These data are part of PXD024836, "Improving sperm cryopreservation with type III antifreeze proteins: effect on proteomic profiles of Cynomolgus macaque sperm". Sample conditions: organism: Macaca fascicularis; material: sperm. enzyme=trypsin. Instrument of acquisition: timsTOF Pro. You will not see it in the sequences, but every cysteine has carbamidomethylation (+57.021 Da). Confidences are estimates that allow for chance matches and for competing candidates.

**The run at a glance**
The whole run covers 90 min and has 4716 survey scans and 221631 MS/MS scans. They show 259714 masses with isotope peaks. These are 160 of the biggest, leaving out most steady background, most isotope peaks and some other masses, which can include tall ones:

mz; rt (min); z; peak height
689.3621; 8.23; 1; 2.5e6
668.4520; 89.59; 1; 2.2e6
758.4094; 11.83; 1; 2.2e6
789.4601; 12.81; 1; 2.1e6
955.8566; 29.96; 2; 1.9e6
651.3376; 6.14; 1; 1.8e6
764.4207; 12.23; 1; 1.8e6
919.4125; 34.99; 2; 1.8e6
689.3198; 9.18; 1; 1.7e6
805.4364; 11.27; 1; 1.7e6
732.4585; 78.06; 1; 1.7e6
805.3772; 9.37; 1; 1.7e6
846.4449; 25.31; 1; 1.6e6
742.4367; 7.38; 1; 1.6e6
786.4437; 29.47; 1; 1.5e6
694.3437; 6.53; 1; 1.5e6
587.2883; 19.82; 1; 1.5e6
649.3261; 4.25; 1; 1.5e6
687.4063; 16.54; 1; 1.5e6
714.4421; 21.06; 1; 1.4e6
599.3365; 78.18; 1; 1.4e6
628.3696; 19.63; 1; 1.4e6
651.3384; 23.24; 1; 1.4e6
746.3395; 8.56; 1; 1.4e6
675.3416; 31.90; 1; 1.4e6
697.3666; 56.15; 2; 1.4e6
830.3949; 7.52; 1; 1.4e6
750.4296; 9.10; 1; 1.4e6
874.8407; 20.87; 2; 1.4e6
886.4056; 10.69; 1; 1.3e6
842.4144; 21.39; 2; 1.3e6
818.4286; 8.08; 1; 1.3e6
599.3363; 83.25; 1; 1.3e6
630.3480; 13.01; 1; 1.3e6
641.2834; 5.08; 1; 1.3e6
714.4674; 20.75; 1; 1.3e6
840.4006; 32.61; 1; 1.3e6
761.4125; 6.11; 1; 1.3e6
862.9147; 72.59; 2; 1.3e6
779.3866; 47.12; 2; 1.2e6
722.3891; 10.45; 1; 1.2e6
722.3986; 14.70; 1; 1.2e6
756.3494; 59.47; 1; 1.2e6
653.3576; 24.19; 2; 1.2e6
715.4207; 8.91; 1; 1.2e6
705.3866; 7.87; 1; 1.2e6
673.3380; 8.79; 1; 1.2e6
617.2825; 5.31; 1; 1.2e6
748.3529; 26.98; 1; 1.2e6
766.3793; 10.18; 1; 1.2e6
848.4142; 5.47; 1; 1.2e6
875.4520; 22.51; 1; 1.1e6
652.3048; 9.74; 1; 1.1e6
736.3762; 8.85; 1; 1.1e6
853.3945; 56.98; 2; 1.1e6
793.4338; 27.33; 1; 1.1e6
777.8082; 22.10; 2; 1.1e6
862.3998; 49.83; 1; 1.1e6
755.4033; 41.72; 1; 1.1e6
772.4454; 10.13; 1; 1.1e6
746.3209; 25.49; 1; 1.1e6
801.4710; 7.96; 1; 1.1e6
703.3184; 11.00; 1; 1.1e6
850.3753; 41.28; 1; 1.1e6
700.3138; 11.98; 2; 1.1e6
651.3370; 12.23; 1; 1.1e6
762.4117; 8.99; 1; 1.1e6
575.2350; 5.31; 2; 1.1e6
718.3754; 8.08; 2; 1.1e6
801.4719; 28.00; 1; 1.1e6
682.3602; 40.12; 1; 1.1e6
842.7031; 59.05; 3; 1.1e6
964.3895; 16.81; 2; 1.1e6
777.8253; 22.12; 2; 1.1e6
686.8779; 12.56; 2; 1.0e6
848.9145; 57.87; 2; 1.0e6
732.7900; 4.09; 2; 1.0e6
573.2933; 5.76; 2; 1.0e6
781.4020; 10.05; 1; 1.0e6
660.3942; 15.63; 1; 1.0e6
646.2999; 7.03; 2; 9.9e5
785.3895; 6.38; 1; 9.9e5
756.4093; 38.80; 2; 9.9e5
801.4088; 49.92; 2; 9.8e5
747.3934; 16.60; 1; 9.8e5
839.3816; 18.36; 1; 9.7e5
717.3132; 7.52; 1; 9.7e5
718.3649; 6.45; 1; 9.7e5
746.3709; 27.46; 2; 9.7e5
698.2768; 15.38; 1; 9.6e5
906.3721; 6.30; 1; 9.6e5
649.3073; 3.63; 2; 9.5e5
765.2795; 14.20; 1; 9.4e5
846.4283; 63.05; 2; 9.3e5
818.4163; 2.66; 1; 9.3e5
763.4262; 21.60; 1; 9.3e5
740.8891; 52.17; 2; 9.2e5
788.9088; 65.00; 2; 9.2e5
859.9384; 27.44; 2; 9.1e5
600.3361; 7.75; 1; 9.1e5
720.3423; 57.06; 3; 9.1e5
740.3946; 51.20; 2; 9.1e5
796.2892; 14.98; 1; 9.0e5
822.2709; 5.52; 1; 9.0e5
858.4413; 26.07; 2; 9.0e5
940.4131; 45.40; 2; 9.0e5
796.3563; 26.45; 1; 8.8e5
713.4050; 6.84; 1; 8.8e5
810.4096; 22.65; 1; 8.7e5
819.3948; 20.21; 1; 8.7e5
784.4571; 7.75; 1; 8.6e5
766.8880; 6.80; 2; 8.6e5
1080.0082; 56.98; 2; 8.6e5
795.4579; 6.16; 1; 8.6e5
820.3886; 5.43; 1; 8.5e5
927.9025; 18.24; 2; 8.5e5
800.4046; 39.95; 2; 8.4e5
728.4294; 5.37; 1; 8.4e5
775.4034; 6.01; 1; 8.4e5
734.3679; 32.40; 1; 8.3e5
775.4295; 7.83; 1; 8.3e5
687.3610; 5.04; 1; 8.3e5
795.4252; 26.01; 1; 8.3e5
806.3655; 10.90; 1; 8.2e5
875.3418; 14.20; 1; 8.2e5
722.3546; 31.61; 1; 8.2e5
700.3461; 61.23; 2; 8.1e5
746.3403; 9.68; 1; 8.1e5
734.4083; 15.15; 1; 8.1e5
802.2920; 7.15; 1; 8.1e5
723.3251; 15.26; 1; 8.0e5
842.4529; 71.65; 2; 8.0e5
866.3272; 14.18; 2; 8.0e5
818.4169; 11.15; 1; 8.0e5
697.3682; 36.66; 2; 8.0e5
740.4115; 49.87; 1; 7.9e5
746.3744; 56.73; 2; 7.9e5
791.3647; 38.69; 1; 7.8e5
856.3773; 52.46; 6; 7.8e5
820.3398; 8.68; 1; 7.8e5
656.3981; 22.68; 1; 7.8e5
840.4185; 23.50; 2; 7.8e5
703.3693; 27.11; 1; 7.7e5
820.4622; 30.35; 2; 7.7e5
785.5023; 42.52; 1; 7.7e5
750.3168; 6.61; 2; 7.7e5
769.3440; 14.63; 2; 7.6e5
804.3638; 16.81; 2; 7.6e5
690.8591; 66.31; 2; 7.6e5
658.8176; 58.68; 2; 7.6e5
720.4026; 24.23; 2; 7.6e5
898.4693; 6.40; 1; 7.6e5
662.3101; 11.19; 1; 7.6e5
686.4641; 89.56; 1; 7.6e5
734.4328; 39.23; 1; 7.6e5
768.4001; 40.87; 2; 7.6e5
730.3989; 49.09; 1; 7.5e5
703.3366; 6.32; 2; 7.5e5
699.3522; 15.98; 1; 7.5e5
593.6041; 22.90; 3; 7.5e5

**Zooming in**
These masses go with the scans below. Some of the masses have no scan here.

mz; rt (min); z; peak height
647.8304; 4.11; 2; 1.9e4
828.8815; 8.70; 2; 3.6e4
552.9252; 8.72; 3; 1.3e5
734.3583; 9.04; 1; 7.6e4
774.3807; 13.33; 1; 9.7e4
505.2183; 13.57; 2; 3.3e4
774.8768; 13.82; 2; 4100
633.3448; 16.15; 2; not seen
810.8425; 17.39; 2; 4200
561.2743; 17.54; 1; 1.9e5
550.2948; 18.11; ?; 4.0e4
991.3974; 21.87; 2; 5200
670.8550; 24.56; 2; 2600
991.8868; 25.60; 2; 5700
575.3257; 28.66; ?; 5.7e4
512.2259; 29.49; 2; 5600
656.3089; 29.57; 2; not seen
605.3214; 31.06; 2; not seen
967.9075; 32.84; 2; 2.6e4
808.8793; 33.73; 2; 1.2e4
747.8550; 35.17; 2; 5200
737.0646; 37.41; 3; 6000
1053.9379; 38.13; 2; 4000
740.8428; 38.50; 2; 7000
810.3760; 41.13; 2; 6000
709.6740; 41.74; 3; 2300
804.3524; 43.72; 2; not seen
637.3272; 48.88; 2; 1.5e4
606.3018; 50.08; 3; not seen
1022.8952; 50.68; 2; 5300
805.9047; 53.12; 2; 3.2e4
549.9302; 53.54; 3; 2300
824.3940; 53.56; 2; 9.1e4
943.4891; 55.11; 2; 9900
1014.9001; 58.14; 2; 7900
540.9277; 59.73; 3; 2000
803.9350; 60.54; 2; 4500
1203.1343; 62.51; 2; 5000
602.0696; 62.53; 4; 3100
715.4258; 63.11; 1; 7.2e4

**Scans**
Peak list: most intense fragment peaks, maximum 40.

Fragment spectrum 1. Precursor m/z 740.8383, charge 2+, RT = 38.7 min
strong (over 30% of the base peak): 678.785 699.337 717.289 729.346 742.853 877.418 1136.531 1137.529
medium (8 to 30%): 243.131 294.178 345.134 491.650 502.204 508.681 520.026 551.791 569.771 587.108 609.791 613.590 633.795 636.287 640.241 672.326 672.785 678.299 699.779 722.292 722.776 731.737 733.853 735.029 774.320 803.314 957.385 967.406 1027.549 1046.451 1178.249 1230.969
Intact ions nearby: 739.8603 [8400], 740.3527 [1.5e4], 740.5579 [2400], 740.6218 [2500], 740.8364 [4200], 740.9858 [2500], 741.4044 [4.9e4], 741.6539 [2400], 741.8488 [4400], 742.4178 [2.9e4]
Best match: SQEPYFGYSGAFK, probability 65%
Ions assigned: 294.178 = y2, 345.134 = b3, 672.326 = y6, 729.346 = y7, 1136.531 = y10

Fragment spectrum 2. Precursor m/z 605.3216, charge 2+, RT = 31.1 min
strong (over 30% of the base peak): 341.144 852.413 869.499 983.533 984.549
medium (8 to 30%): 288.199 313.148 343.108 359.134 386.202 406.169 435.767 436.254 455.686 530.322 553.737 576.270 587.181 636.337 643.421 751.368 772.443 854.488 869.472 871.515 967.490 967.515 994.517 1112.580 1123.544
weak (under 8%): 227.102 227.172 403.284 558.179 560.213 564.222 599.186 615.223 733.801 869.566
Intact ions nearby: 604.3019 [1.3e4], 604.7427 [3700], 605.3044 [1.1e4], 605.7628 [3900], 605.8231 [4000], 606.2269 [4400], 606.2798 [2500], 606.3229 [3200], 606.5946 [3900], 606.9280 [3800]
Best match: PENPEIELLR, probability 99%
Ions assigned: 227.102 = b2, 227.172 = internal-LL, 288.199 = y2, 313.148 = a3, 341.144 = b3, 530.322 = y4, 772.443 = y6, 869.499 = y7, 983.533 = y8, 1112.580 = y9

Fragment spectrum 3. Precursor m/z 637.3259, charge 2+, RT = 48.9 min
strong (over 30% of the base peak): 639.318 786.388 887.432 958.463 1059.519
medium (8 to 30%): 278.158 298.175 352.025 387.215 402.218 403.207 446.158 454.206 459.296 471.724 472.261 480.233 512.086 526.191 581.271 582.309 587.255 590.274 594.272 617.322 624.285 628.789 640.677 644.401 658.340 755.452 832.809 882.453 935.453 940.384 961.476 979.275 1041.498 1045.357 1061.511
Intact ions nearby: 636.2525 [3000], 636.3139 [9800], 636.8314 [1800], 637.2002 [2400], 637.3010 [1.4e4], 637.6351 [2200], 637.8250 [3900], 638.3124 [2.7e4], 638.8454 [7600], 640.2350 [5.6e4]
Best match: TITATFGYPFR, probability 99%
Ions assigned: 298.175 = b3-H2O, 387.215 = b4, 617.322 = b6-H2O, 639.318 = y5, 786.388 = y6, 887.432 = y7, 958.463 = y8, 1041.498 = y9-H2O, 1059.519 = y9

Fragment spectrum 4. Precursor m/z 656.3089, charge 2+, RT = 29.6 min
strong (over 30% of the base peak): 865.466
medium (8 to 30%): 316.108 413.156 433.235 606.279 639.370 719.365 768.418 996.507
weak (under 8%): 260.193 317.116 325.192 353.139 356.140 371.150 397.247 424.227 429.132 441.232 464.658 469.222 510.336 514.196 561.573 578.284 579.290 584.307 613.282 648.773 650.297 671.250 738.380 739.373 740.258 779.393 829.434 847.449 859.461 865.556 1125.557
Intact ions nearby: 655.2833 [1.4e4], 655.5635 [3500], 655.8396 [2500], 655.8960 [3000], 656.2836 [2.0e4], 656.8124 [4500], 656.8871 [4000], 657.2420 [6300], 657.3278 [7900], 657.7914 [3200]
Best match: GEEMPEEIHLK, probability 99%
Ions assigned: 260.193 = y2, 316.108 = b3, 356.140 = internal-PEE, 397.247 = y3, 424.227 = y7-H2O^2, 429.132 = b4-H2O, 433.235 = y7^2, 469.222 = internal-PEEI, 510.336 = y4, 606.279 = internal-PEEIH, 639.370 = y5, 719.365 = internal-PEEIHL, 768.418 = y6, 847.449 = y7-H2O, 865.466 = y7, 996.507 = y8, 1125.557 = y9

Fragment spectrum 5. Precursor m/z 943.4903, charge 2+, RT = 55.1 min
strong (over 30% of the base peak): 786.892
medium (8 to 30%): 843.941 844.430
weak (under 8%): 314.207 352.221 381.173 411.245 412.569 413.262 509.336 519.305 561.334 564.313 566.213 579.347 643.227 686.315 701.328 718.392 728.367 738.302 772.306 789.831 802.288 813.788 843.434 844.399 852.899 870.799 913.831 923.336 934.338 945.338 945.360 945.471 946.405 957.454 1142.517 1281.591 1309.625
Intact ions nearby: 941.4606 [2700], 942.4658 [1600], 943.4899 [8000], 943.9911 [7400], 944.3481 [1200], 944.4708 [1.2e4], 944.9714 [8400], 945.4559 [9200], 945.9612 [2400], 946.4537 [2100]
Best match: SLLPPATEEMVAQSSVVK, probability 60%
Ions assigned: 314.207 = b3, 519.305 = y5, 561.334 = b6-H2O, 579.347 = b6, 718.392 = y7, 786.892 = y15^2, 843.434 = y16^2, 843.941 = y16^2 iso1

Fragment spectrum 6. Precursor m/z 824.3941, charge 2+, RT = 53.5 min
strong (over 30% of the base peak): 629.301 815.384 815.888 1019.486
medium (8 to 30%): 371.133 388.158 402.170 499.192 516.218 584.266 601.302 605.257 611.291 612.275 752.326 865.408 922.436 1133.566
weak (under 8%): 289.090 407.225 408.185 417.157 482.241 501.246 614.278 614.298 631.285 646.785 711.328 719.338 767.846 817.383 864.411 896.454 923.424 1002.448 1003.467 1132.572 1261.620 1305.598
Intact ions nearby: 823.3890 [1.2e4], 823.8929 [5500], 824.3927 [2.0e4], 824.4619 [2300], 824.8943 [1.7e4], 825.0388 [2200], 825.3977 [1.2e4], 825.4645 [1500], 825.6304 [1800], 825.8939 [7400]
Best match: QVCQLPGLFSYAQH, probability 99%
Ions assigned: 371.133 = b3-NH3, 388.158 = b3, 499.192 = b4-NH3, 501.246 = y9-H2O^2, 516.218 = b4, 601.302 = a5, 605.257 = y5, 611.291 = b5-H2O, 612.275 = b5-NH3, 629.301 = b5, 752.326 = y6, 815.384 = parent-H2O^2, 815.888 = parent-NH3^2, 865.408 = y7, 896.454 = b8, 922.436 = y8, 1002.448 = y9-NH3, 1019.486 = y9, 1132.572 = y10, 1133.566 = y10 iso1

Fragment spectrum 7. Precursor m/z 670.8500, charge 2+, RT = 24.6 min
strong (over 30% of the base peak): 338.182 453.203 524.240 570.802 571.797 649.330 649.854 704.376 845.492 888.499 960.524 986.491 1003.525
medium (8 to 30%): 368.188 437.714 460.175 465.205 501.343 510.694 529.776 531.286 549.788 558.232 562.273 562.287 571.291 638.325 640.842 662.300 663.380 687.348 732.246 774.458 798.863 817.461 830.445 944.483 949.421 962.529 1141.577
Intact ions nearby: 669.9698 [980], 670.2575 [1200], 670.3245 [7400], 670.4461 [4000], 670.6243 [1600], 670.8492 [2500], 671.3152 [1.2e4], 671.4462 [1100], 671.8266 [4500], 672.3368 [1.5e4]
Best match: SLHDALCVVK(+43.01)R, probability 85%
Ions assigned: 338.182 = b3, 453.203 = b4, 524.240 = b5, 562.287 = y9-NH3^2, 570.802 = y9^2, 687.348 = y5-NH3, 704.376 = y5, 817.461 = y6, 888.499 = y7, 986.491 = y8-NH3, 1003.525 = y8

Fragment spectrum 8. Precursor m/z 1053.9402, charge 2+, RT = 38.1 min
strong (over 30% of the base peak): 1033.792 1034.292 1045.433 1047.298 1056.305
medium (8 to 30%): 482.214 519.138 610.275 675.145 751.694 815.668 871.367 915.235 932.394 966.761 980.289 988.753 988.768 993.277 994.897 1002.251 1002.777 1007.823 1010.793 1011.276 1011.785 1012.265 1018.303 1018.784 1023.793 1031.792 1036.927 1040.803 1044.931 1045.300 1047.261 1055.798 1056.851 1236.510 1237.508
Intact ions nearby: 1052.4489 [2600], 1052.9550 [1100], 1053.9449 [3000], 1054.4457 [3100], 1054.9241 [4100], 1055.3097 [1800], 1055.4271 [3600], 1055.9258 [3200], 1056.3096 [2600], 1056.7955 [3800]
Best match: no peptide assigned

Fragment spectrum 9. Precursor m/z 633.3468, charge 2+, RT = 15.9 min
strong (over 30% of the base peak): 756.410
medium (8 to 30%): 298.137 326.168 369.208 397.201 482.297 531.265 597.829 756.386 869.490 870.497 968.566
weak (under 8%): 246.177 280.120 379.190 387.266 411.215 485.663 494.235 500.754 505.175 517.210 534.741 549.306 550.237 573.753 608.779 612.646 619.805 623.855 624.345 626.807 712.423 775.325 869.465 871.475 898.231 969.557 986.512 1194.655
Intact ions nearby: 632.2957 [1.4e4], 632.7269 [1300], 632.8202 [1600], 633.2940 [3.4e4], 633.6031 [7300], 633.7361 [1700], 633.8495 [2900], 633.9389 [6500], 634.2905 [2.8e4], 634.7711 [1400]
Best match: APEVLPKPQMR, probability 99%
Ions assigned: 298.137 = b3, 326.168 = internal-PEV, 369.208 = a4, 379.190 = b4-H2O, 397.201 = b4, 531.265 = y4, 549.306 = y9^2, 597.829 = y10^2, 624.345 = parent-H2O^2, 756.410 = y6, 869.490 = y7, 870.497 = y7 iso1, 968.566 = y8, 1194.655 = y10

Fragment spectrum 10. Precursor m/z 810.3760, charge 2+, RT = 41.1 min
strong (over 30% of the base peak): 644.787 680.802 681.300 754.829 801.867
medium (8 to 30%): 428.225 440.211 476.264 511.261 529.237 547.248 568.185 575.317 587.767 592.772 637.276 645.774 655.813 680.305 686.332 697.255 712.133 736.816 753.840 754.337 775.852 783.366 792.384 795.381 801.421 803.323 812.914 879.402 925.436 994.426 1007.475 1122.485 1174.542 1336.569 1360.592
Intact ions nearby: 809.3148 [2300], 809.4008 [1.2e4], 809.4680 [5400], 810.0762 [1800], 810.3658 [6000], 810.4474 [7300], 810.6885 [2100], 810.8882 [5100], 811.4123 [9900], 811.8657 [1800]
Best match: IFANT(-18.01)PDSGCVLGMR, probability 85%
Ions assigned: 428.225 = b4-H2O, 440.211 = y8^2, 476.264 = y4, 511.261 = b5-H2O, 587.767 = y11^2, 644.787 = y12^2, 680.305 = y13^2, 753.840 = y14^2, 754.337 = y14^2 iso1, 792.384 = y7, 801.867 = parent-NH3^2, 879.402 = y8, 994.426 = y9, 1174.542 = y11

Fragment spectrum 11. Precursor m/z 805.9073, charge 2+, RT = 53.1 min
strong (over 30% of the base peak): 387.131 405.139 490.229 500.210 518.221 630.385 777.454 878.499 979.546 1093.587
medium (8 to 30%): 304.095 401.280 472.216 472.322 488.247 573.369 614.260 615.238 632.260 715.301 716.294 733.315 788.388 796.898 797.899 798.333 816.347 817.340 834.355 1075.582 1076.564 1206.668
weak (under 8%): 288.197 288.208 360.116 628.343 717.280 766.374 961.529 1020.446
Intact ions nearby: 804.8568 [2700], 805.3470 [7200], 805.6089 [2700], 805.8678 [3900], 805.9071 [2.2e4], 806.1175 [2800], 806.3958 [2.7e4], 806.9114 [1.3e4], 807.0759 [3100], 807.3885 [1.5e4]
Best match: GMDTINTTFGTAIIR, probability 99%
Ions assigned: 288.197 = y2, 304.095 = b3, 387.131 = b4-H2O, 401.280 = y3, 405.139 = b4, 472.322 = y4, 490.229 = a5, 500.210 = b5-H2O, 518.221 = b5, 573.369 = y5, 614.260 = b6-H2O, 615.238 = b6-NH3, 630.385 = y6, 632.260 = b6, 715.301 = b7-H2O, 733.315 = b7, 777.454 = y7, 796.898 = parent-H2O^2, 816.347 = b8-H2O, 834.355 = b8, 878.499 = y8, 961.529 = y9-H2O, 979.546 = y9, 1075.582 = y10-H2O, 1076.564 = y10-NH3, 1093.587 = y10, 1206.668 = y11

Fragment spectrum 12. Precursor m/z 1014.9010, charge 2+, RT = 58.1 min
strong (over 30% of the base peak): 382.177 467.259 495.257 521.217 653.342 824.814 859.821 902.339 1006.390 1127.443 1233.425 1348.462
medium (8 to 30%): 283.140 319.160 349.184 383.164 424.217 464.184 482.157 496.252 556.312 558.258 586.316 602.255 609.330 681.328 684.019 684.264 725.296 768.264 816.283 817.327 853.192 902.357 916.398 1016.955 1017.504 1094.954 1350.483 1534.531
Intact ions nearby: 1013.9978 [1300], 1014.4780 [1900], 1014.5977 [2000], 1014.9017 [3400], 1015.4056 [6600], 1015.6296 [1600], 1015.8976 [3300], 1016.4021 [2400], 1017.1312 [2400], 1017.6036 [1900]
Best match: FYAIWDDTDSMYGECR, probability 90%
Ions assigned: 283.140 = a2, 382.177 = b3, 464.184 = y3, 467.259 = a4, 495.257 = b4, 521.217 = y4, 681.328 = b5, 684.264 = y5, 859.821 = y14^2, 902.357 = y7, 1006.390 = parent-NH3^2, 1127.443 = b9, 1233.425 = y10, 1348.462 = y11, 1534.531 = y12

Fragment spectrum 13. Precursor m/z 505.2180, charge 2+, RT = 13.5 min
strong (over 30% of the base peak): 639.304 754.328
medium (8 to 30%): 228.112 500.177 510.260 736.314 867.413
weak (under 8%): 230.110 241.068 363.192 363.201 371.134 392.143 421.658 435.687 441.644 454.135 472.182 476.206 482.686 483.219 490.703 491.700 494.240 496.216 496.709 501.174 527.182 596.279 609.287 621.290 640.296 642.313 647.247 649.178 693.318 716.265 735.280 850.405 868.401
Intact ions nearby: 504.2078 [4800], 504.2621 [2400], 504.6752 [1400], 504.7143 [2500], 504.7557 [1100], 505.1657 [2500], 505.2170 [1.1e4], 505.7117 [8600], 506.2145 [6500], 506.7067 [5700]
Best match: CID(-18.01)EFSTR, probability 35%
Ions assigned: 363.201 = y3, 371.134 = b3, 472.182 = a4, 496.216 = parent-H2O^2, 496.709 = parent-NH3^2, 500.177 = b4, 510.260 = y4, 621.290 = y5-H2O, 639.304 = y5, 647.247 = b5, 716.265 = b6-H2O, 736.314 = y6

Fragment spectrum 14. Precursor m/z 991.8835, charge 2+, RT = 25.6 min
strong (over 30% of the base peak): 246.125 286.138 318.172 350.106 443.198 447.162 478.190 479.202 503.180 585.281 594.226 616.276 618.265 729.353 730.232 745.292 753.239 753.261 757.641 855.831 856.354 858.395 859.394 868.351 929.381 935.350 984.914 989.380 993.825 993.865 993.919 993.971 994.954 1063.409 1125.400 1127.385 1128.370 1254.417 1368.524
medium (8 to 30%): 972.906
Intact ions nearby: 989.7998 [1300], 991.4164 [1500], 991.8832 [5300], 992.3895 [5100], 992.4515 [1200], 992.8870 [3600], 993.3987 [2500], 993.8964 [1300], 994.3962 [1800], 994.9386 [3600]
Best match: ICGN(+0.98)GLLEGGEECDCGNK, probability 70%
Ions assigned: 246.125 = a2, 286.138 = internal-N(+0.98)GL, 318.172 = y3, 503.180 = b5, 616.276 = b6, 729.353 = b7, 753.261 = y6, 858.395 = b8, 935.350 = y17^2, 1125.400 = y10, 1254.417 = y11

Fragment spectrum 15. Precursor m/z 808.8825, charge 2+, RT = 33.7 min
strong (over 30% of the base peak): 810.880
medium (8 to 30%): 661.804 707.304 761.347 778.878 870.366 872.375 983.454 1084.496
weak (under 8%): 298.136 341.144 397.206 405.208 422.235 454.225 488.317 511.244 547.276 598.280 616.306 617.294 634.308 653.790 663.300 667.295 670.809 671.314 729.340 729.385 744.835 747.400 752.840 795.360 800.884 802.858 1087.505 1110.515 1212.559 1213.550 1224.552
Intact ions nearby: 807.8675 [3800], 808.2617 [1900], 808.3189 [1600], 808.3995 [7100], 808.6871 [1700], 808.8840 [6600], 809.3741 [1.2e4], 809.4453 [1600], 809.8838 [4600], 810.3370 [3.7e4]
Best match: LYQQTIYCDISGR, probability 99%
Ions assigned: 405.208 = b3, 547.276 = y5, 616.306 = b5-H2O, 634.308 = b5, 661.804 = y11-H2O^2, 670.809 = y11^2, 671.314 = y11^2 iso1, 707.304 = y6, 729.385 = b6-H2O, 747.400 = b6, 870.366 = y7, 983.454 = y8, 1084.496 = y9, 1212.559 = y10

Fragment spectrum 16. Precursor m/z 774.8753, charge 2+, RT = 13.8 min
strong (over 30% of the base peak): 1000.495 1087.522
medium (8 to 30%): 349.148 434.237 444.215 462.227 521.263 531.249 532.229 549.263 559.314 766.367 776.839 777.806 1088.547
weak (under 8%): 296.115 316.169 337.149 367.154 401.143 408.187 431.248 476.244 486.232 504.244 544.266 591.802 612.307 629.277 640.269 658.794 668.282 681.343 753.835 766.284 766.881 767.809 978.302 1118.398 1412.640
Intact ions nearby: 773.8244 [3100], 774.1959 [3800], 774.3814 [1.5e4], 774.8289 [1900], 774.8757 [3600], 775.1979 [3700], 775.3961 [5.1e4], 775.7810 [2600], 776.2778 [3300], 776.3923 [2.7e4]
Best match: FSNLSPESQQQGVK, probability 90%
Ions assigned: 349.148 = b3, 431.248 = y4, 434.237 = a4, 444.215 = b4-H2O, 462.227 = b4, 521.263 = a5, 531.249 = b5-H2O, 532.229 = b5-NH3, 544.266 = y10^2, 549.263 = b5, 559.314 = y5, 591.802 = y11-H2O^2, 629.277 = b6-NH3, 766.367 = parent-NH3^2, 1000.495 = y9, 1087.522 = y10

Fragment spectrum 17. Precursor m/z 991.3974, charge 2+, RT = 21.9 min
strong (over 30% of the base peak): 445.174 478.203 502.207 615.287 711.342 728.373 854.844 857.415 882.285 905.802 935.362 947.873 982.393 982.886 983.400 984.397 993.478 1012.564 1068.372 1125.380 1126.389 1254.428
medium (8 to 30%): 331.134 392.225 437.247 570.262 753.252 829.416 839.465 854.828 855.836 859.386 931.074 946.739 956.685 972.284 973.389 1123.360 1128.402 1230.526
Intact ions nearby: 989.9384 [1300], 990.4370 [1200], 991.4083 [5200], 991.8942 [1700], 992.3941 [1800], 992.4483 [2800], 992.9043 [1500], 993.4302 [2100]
Best match: ICGNGLLEGGEECDCGNK, probability 90%
Ions assigned: 478.203 = y4, 502.207 = b5, 615.287 = b6, 711.342 = b7-NH3, 728.373 = b7, 753.252 = y6, 829.416 = a8, 854.844 = y16^2, 857.415 = b8, 982.393 = parent-H2O^2, 982.886 = parent-NH3^2, 1068.372 = y9, 1125.380 = y10, 1126.389 = y10 iso1, 1254.428 = y11

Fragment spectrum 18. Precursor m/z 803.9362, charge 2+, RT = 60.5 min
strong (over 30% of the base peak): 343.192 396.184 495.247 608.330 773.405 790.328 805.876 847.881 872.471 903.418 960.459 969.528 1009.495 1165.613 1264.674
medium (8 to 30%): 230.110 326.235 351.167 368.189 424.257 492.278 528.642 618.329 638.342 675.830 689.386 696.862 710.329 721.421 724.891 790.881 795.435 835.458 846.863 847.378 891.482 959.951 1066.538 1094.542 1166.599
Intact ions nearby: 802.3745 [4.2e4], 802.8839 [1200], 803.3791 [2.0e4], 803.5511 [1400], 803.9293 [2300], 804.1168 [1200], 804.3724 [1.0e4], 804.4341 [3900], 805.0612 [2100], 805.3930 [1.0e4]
Best match: TGAIVD(-18.01)VPVGEELLGR, probability 40%
Ions assigned: 230.110 = b3, 343.192 = b4, 424.257 = b5-H2O, 638.342 = b7, 689.386 = y13^2, 724.891 = y14^2, 773.405 = y7, 872.471 = y8, 891.482 = b10, 969.528 = y9, 1165.613 = y11, 1264.674 = y12

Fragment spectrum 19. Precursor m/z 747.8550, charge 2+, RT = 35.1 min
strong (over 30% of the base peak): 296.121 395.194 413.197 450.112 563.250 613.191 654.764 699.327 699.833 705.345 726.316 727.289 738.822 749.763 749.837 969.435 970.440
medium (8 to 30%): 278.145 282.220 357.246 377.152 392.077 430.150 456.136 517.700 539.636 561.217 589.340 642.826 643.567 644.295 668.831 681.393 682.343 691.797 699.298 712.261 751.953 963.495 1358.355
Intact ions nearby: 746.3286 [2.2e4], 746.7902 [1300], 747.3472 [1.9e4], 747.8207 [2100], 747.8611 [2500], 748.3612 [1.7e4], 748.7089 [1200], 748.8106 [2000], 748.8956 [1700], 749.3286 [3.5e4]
Best match: PDTVIHCEGEPIK, probability 40%
Ions assigned: 296.121 = b3-H2O, 357.246 = y3, 395.194 = b4-H2O, 413.197 = b4, 699.327 = y12^2, 699.833 = y12^2 iso1, 969.435 = y8

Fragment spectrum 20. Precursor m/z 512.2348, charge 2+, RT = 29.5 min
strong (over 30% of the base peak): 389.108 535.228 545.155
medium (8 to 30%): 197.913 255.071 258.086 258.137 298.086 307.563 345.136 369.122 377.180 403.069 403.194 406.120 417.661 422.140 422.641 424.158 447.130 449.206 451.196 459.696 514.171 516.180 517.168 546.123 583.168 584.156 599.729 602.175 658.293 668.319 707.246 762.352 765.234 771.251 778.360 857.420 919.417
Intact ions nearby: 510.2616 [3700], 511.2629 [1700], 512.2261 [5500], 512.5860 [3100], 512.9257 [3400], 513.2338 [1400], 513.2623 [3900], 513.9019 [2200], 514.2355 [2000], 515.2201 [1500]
Best match: NFNLPMCK, probability 35%
Ions assigned: 535.228 = y4, 762.352 = y6

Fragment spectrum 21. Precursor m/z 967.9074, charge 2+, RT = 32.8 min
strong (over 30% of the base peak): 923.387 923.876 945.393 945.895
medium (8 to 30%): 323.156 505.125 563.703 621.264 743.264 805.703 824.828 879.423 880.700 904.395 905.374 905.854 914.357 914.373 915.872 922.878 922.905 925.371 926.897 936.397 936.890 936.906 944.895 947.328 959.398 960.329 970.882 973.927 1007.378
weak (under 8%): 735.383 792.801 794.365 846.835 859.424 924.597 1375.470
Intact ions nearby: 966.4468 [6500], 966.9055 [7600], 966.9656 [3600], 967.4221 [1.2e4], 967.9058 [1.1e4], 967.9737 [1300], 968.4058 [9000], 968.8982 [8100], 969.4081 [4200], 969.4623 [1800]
Best match: not identified

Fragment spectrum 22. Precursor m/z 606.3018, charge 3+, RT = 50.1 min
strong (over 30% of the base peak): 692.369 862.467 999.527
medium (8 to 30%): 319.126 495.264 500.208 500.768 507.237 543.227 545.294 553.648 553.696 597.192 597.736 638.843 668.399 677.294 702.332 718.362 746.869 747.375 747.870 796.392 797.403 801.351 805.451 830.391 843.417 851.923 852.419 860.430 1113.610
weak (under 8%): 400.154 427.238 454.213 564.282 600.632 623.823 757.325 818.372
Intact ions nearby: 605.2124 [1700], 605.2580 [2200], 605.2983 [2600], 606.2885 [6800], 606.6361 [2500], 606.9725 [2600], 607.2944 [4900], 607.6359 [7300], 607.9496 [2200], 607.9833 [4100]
Best match: PQVGCYIHGLFLEGAR, probability 99%
Ions assigned: 545.294 = y5, 600.632 = parent-NH3^3, 692.369 = y6, 718.362 = y12^2, 746.869 = y13^2, 747.375 = y13^2 iso1, 747.870 = y13^2 iso2, 796.392 = y14^2, 801.351 = b7-NH3, 805.451 = y7, 818.372 = b7, 851.923 = y15-NH3^2, 852.419 = y15-NH3^2 iso1, 860.430 = y15^2, 862.467 = y8, 999.527 = y9

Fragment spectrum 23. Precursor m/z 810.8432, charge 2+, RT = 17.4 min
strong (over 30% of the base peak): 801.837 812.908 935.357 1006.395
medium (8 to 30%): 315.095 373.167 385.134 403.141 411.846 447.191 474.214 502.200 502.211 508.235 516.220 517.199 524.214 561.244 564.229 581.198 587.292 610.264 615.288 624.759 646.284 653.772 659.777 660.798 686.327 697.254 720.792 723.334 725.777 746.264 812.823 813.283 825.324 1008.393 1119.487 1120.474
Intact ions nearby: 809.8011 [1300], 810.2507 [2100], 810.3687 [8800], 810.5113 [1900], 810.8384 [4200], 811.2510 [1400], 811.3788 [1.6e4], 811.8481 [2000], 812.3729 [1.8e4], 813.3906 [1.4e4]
Best match: VADSELACEQAHQY, probability 90%
Ions assigned: 373.167 = b4, 403.141 = internal-ADSE, 447.191 = y3, 474.214 = a5, 502.211 = b5, 587.292 = a6, 615.288 = b6, 624.759 = y10^2, 646.284 = y5, 686.327 = b7, 725.777 = y12^2, 801.837 = parent-H2O^2, 935.357 = y7, 1006.395 = y8, 1119.487 = y9

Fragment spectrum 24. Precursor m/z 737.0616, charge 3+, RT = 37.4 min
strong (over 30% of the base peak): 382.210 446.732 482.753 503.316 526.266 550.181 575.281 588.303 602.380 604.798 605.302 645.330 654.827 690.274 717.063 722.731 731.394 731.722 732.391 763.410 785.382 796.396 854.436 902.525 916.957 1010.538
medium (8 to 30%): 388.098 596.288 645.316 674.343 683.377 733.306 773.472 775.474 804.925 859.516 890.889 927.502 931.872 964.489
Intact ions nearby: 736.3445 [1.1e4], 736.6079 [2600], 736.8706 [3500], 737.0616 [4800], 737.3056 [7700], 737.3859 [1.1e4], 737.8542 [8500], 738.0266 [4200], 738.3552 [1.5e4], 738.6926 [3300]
Best match: KPMVLGHEASGTVEK(+43.01)VGSLVK, probability 40%
Ions assigned: 382.210 = b7^2, 446.732 = b8^2, 503.316 = y5, 596.288 = b12-NH3^2, 602.380 = y6, 604.798 = b12^2, 605.302 = b12^2 iso1, 645.330 = b13-H2O^2, 731.394 = parent-NH3^3, 763.410 = b7, 773.472 = y7, 902.525 = y8, 916.957 = b18-H2O^2

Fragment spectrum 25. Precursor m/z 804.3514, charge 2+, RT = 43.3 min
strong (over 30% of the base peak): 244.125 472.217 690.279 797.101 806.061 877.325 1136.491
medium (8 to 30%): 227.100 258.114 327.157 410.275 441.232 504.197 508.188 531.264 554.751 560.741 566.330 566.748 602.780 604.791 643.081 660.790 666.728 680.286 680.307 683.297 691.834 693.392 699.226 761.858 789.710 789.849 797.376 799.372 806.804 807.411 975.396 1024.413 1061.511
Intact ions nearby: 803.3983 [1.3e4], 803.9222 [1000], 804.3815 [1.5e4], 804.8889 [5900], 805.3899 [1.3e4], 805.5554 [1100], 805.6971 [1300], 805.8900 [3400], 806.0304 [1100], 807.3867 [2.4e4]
Best match: TNSSHYGEFLPMPQ, probability 50%
Ions assigned: 227.100 = y2-NH3, 244.125 = y2, 472.217 = y4, 690.279 = b6, 1136.491 = b10

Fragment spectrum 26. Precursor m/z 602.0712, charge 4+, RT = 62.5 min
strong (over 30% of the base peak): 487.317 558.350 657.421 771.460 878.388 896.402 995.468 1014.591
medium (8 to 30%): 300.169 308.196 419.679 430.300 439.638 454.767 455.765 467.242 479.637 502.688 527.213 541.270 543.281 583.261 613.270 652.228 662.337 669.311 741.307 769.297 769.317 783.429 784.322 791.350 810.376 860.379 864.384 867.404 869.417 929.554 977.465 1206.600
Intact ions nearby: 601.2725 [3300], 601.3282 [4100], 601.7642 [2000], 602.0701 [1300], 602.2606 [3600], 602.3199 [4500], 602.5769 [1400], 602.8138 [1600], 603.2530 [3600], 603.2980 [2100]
Best match: IIGEHGDSSVPLWSGVNVAGVALK, probability 90%
Ions assigned: 300.169 = internal-LW, 430.300 = y4, 455.765 = y10-NH3^2, 487.317 = y5, 541.270 = internal-PLWSG, 558.350 = y6, 657.421 = y7, 771.460 = y8, 791.350 = b8-H2O, 878.388 = b9-H2O, 896.402 = b9, 977.465 = b10-H2O, 995.468 = b10, 1014.591 = y11

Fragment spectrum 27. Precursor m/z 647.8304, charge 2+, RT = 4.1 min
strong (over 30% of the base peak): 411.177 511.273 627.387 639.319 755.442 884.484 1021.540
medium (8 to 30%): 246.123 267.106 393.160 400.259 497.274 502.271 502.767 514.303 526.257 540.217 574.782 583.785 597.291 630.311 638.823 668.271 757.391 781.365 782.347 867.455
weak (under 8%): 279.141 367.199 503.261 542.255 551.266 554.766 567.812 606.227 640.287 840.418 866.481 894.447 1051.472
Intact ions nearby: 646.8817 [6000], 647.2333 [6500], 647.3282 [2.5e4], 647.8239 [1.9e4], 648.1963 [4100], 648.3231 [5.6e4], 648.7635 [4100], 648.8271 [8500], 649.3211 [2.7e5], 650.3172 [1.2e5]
Best match: CIHEQLNRPK, probability 99%
Ions assigned: 246.123 = a2, 267.106 = internal-HE, 393.160 = b3-H2O, 400.259 = y3, 411.177 = b3, 497.274 = y4-NH3, 502.271 = y8-H2O^2, 502.767 = y8-NH3^2, 511.273 = y8^2, 514.303 = y4, 526.257 = b8^2, 540.217 = b4, 567.812 = y9^2, 574.782 = b9^2, 627.387 = y5, 638.823 = parent-H2O^2, 639.319 = parent-NH3^2, 668.271 = b5, 755.442 = y6, 781.365 = b6, 866.481 = y7-H2O, 867.455 = y7-NH3, 884.484 = y7, 1021.540 = y8

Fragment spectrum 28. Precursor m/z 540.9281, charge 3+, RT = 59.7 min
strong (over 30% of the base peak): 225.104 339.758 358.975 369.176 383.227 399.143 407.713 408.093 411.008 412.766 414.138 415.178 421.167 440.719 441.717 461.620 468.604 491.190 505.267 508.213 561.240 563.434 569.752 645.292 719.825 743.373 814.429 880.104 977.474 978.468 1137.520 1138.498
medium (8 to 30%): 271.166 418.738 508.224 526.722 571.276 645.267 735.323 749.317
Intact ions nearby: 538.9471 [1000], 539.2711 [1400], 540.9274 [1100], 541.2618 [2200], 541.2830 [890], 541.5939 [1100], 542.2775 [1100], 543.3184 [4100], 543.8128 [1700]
Best match: LADALCYAHTFNPK, probability 80%
Ions assigned: 407.713 = y7^2, 743.373 = y6, 814.429 = y7, 977.474 = y8, 1137.520 = y9

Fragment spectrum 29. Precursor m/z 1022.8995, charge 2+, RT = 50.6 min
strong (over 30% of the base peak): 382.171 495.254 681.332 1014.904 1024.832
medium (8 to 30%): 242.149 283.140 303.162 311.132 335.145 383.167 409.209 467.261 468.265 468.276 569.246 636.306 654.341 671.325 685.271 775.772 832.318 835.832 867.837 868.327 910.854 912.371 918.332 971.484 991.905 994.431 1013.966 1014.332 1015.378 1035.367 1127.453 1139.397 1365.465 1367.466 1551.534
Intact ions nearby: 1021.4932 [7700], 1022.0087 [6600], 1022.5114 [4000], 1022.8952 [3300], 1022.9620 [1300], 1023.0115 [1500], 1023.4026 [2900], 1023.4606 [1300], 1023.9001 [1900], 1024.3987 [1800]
Relative to scan 12, the neutral mass is about 16.00 Da heavier. The peaks in common include that scan's b3, b4, b5 and b9. Moved by the same mass, divided by the ion's charge: that scan's y14^2 to 867.837.
Best match: FYAIWDDTDSM(+15.99)YGECR, probability 90%
Ions assigned: 283.140 = a2, 311.132 = b2, 335.145 = y2, 382.171 = b3, 467.261 = a4, 495.254 = b4, 681.332 = b5, 775.772 = y12^2, 832.318 = y13^2, 835.832 = y14-CH4SO^2, 867.837 = y14^2, 918.332 = y7, 1127.453 = b9

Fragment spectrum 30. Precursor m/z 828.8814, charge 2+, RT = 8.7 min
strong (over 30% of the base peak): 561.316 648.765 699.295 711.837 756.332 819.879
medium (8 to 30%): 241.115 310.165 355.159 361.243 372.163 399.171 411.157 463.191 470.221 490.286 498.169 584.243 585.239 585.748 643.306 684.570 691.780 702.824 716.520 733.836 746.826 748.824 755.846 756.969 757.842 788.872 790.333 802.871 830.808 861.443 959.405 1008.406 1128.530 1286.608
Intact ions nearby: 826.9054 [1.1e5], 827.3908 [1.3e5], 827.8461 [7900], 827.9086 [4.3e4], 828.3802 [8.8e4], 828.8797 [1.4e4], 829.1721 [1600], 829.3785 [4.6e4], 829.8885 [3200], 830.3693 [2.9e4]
Best match: FSHGTHEYHAETIK, probability 99%
Ions assigned: 361.243 = y3, 372.163 = b3, 490.286 = y4, 561.316 = y5, 584.243 = b10^2, 643.306 = y11^2, 648.765 = b11^2, 699.295 = b12^2, 702.824 = y12-H2O^2, 711.837 = y12^2, 746.826 = b13-H2O^2, 755.846 = b13^2, 819.879 = parent-H2O^2, 861.443 = y7, 959.405 = b8

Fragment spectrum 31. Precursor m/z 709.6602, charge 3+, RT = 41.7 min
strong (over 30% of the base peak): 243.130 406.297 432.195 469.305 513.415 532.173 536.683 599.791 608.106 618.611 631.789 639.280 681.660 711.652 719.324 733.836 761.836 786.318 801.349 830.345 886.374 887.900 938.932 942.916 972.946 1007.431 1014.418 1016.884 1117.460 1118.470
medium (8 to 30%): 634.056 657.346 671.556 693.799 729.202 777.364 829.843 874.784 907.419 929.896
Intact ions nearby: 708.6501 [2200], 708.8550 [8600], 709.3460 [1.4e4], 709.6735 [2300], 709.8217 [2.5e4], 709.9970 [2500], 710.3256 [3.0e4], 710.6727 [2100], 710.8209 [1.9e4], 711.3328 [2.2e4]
Best match: LELLSGEHMPEDEEELEK, probability 60%
Ions assigned: 243.130 = b2, 786.318 = y13^2, 829.843 = y14^2, 886.374 = y15^2, 942.916 = y16^2, 1007.431 = y17^2, 1117.460 = y9, 1118.470 = y9 iso1

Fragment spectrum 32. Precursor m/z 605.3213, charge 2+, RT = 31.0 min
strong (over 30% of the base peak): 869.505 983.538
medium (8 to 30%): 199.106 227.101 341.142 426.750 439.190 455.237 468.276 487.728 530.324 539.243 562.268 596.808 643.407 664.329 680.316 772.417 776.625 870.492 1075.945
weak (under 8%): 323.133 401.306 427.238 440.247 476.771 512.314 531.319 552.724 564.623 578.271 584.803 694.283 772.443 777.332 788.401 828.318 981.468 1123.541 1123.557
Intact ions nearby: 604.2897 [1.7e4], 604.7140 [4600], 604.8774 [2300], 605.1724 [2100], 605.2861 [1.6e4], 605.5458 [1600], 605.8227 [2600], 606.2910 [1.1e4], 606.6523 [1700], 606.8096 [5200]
The same precursor as scan 2 and at about the same time. The peaks in common include that scan's b2, b3, y4, y6, y7 and y8.
Best match: PENPEIELLR, probability 99%
Ions assigned: 199.106 = a2, 227.101 = b2, 323.133 = b3-H2O, 341.142 = b3, 512.314 = y4-H2O, 530.324 = y4, 596.808 = parent-NH3^2, 643.407 = y5, 680.316 = b6, 772.443 = y6, 869.505 = y7, 983.538 = y8

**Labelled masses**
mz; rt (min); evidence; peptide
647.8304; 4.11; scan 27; CIHEQLNRPK
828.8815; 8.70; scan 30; FSHGTHEYHAETIK
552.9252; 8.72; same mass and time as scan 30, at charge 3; FSHGTHEYHAETIK
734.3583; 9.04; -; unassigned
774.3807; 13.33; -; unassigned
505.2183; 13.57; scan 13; CID(-18.01)EFSTR (only a guess)
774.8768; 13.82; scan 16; FSNLSPESQQQGVK
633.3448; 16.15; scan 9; APEVLPKPQMR
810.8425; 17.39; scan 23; VADSELACEQAHQY
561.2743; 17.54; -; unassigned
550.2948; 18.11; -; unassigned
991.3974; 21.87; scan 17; ICGNGLLEGGEECDCGNK
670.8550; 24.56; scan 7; SLHDALCVVK(+43.01)R
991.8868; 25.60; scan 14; ICGN(+0.98)GLLEGGEECDCGNK (uncertain)
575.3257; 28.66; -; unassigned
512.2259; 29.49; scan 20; NFNLPMCK (only a guess)
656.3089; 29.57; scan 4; GEEMPEEIHLK
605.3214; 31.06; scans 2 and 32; PENPEIELLR
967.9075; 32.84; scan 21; unassigned
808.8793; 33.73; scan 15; LYQQTIYCDISGR
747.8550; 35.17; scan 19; PDTVIHCEGEPIK (only a guess)
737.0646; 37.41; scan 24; KPMVLGHEASGTVEK(+43.01)VGSLVK (only a guess)
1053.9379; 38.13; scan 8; unassigned
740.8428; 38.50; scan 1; SQEPYFGYSGAFK (uncertain)
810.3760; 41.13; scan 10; IFANT(-18.01)PDSGCVLGMR
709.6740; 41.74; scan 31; LELLSGEHMPEDEEELEK (uncertain)
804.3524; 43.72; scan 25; TNSSHYGEFLPMPQ (uncertain)
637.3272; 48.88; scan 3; TITATFGYPFR
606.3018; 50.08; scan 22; PQVGCYIHGLFLEGAR
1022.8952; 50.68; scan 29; FYAIWDDTDSM(+15.99)YGECR
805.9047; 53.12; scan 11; GMDTINTTFGTAIIR
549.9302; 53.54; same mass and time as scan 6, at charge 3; QVCQLPGLFSYAQH
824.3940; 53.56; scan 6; QVCQLPGLFSYAQH
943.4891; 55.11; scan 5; SLLPPATEEMVAQSSVVK (uncertain)
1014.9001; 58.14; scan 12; FYAIWDDTDSMYGECR
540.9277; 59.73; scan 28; LADALCYAHTFNPK (uncertain)
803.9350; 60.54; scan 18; TGAIVD(-18.01)VPVGEELLGR (only a guess)
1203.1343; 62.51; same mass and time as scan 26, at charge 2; IIGEHGDSSVPLWSGVNVAGVALK
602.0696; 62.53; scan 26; IIGEHGDSSVPLWSGVNVAGVALK
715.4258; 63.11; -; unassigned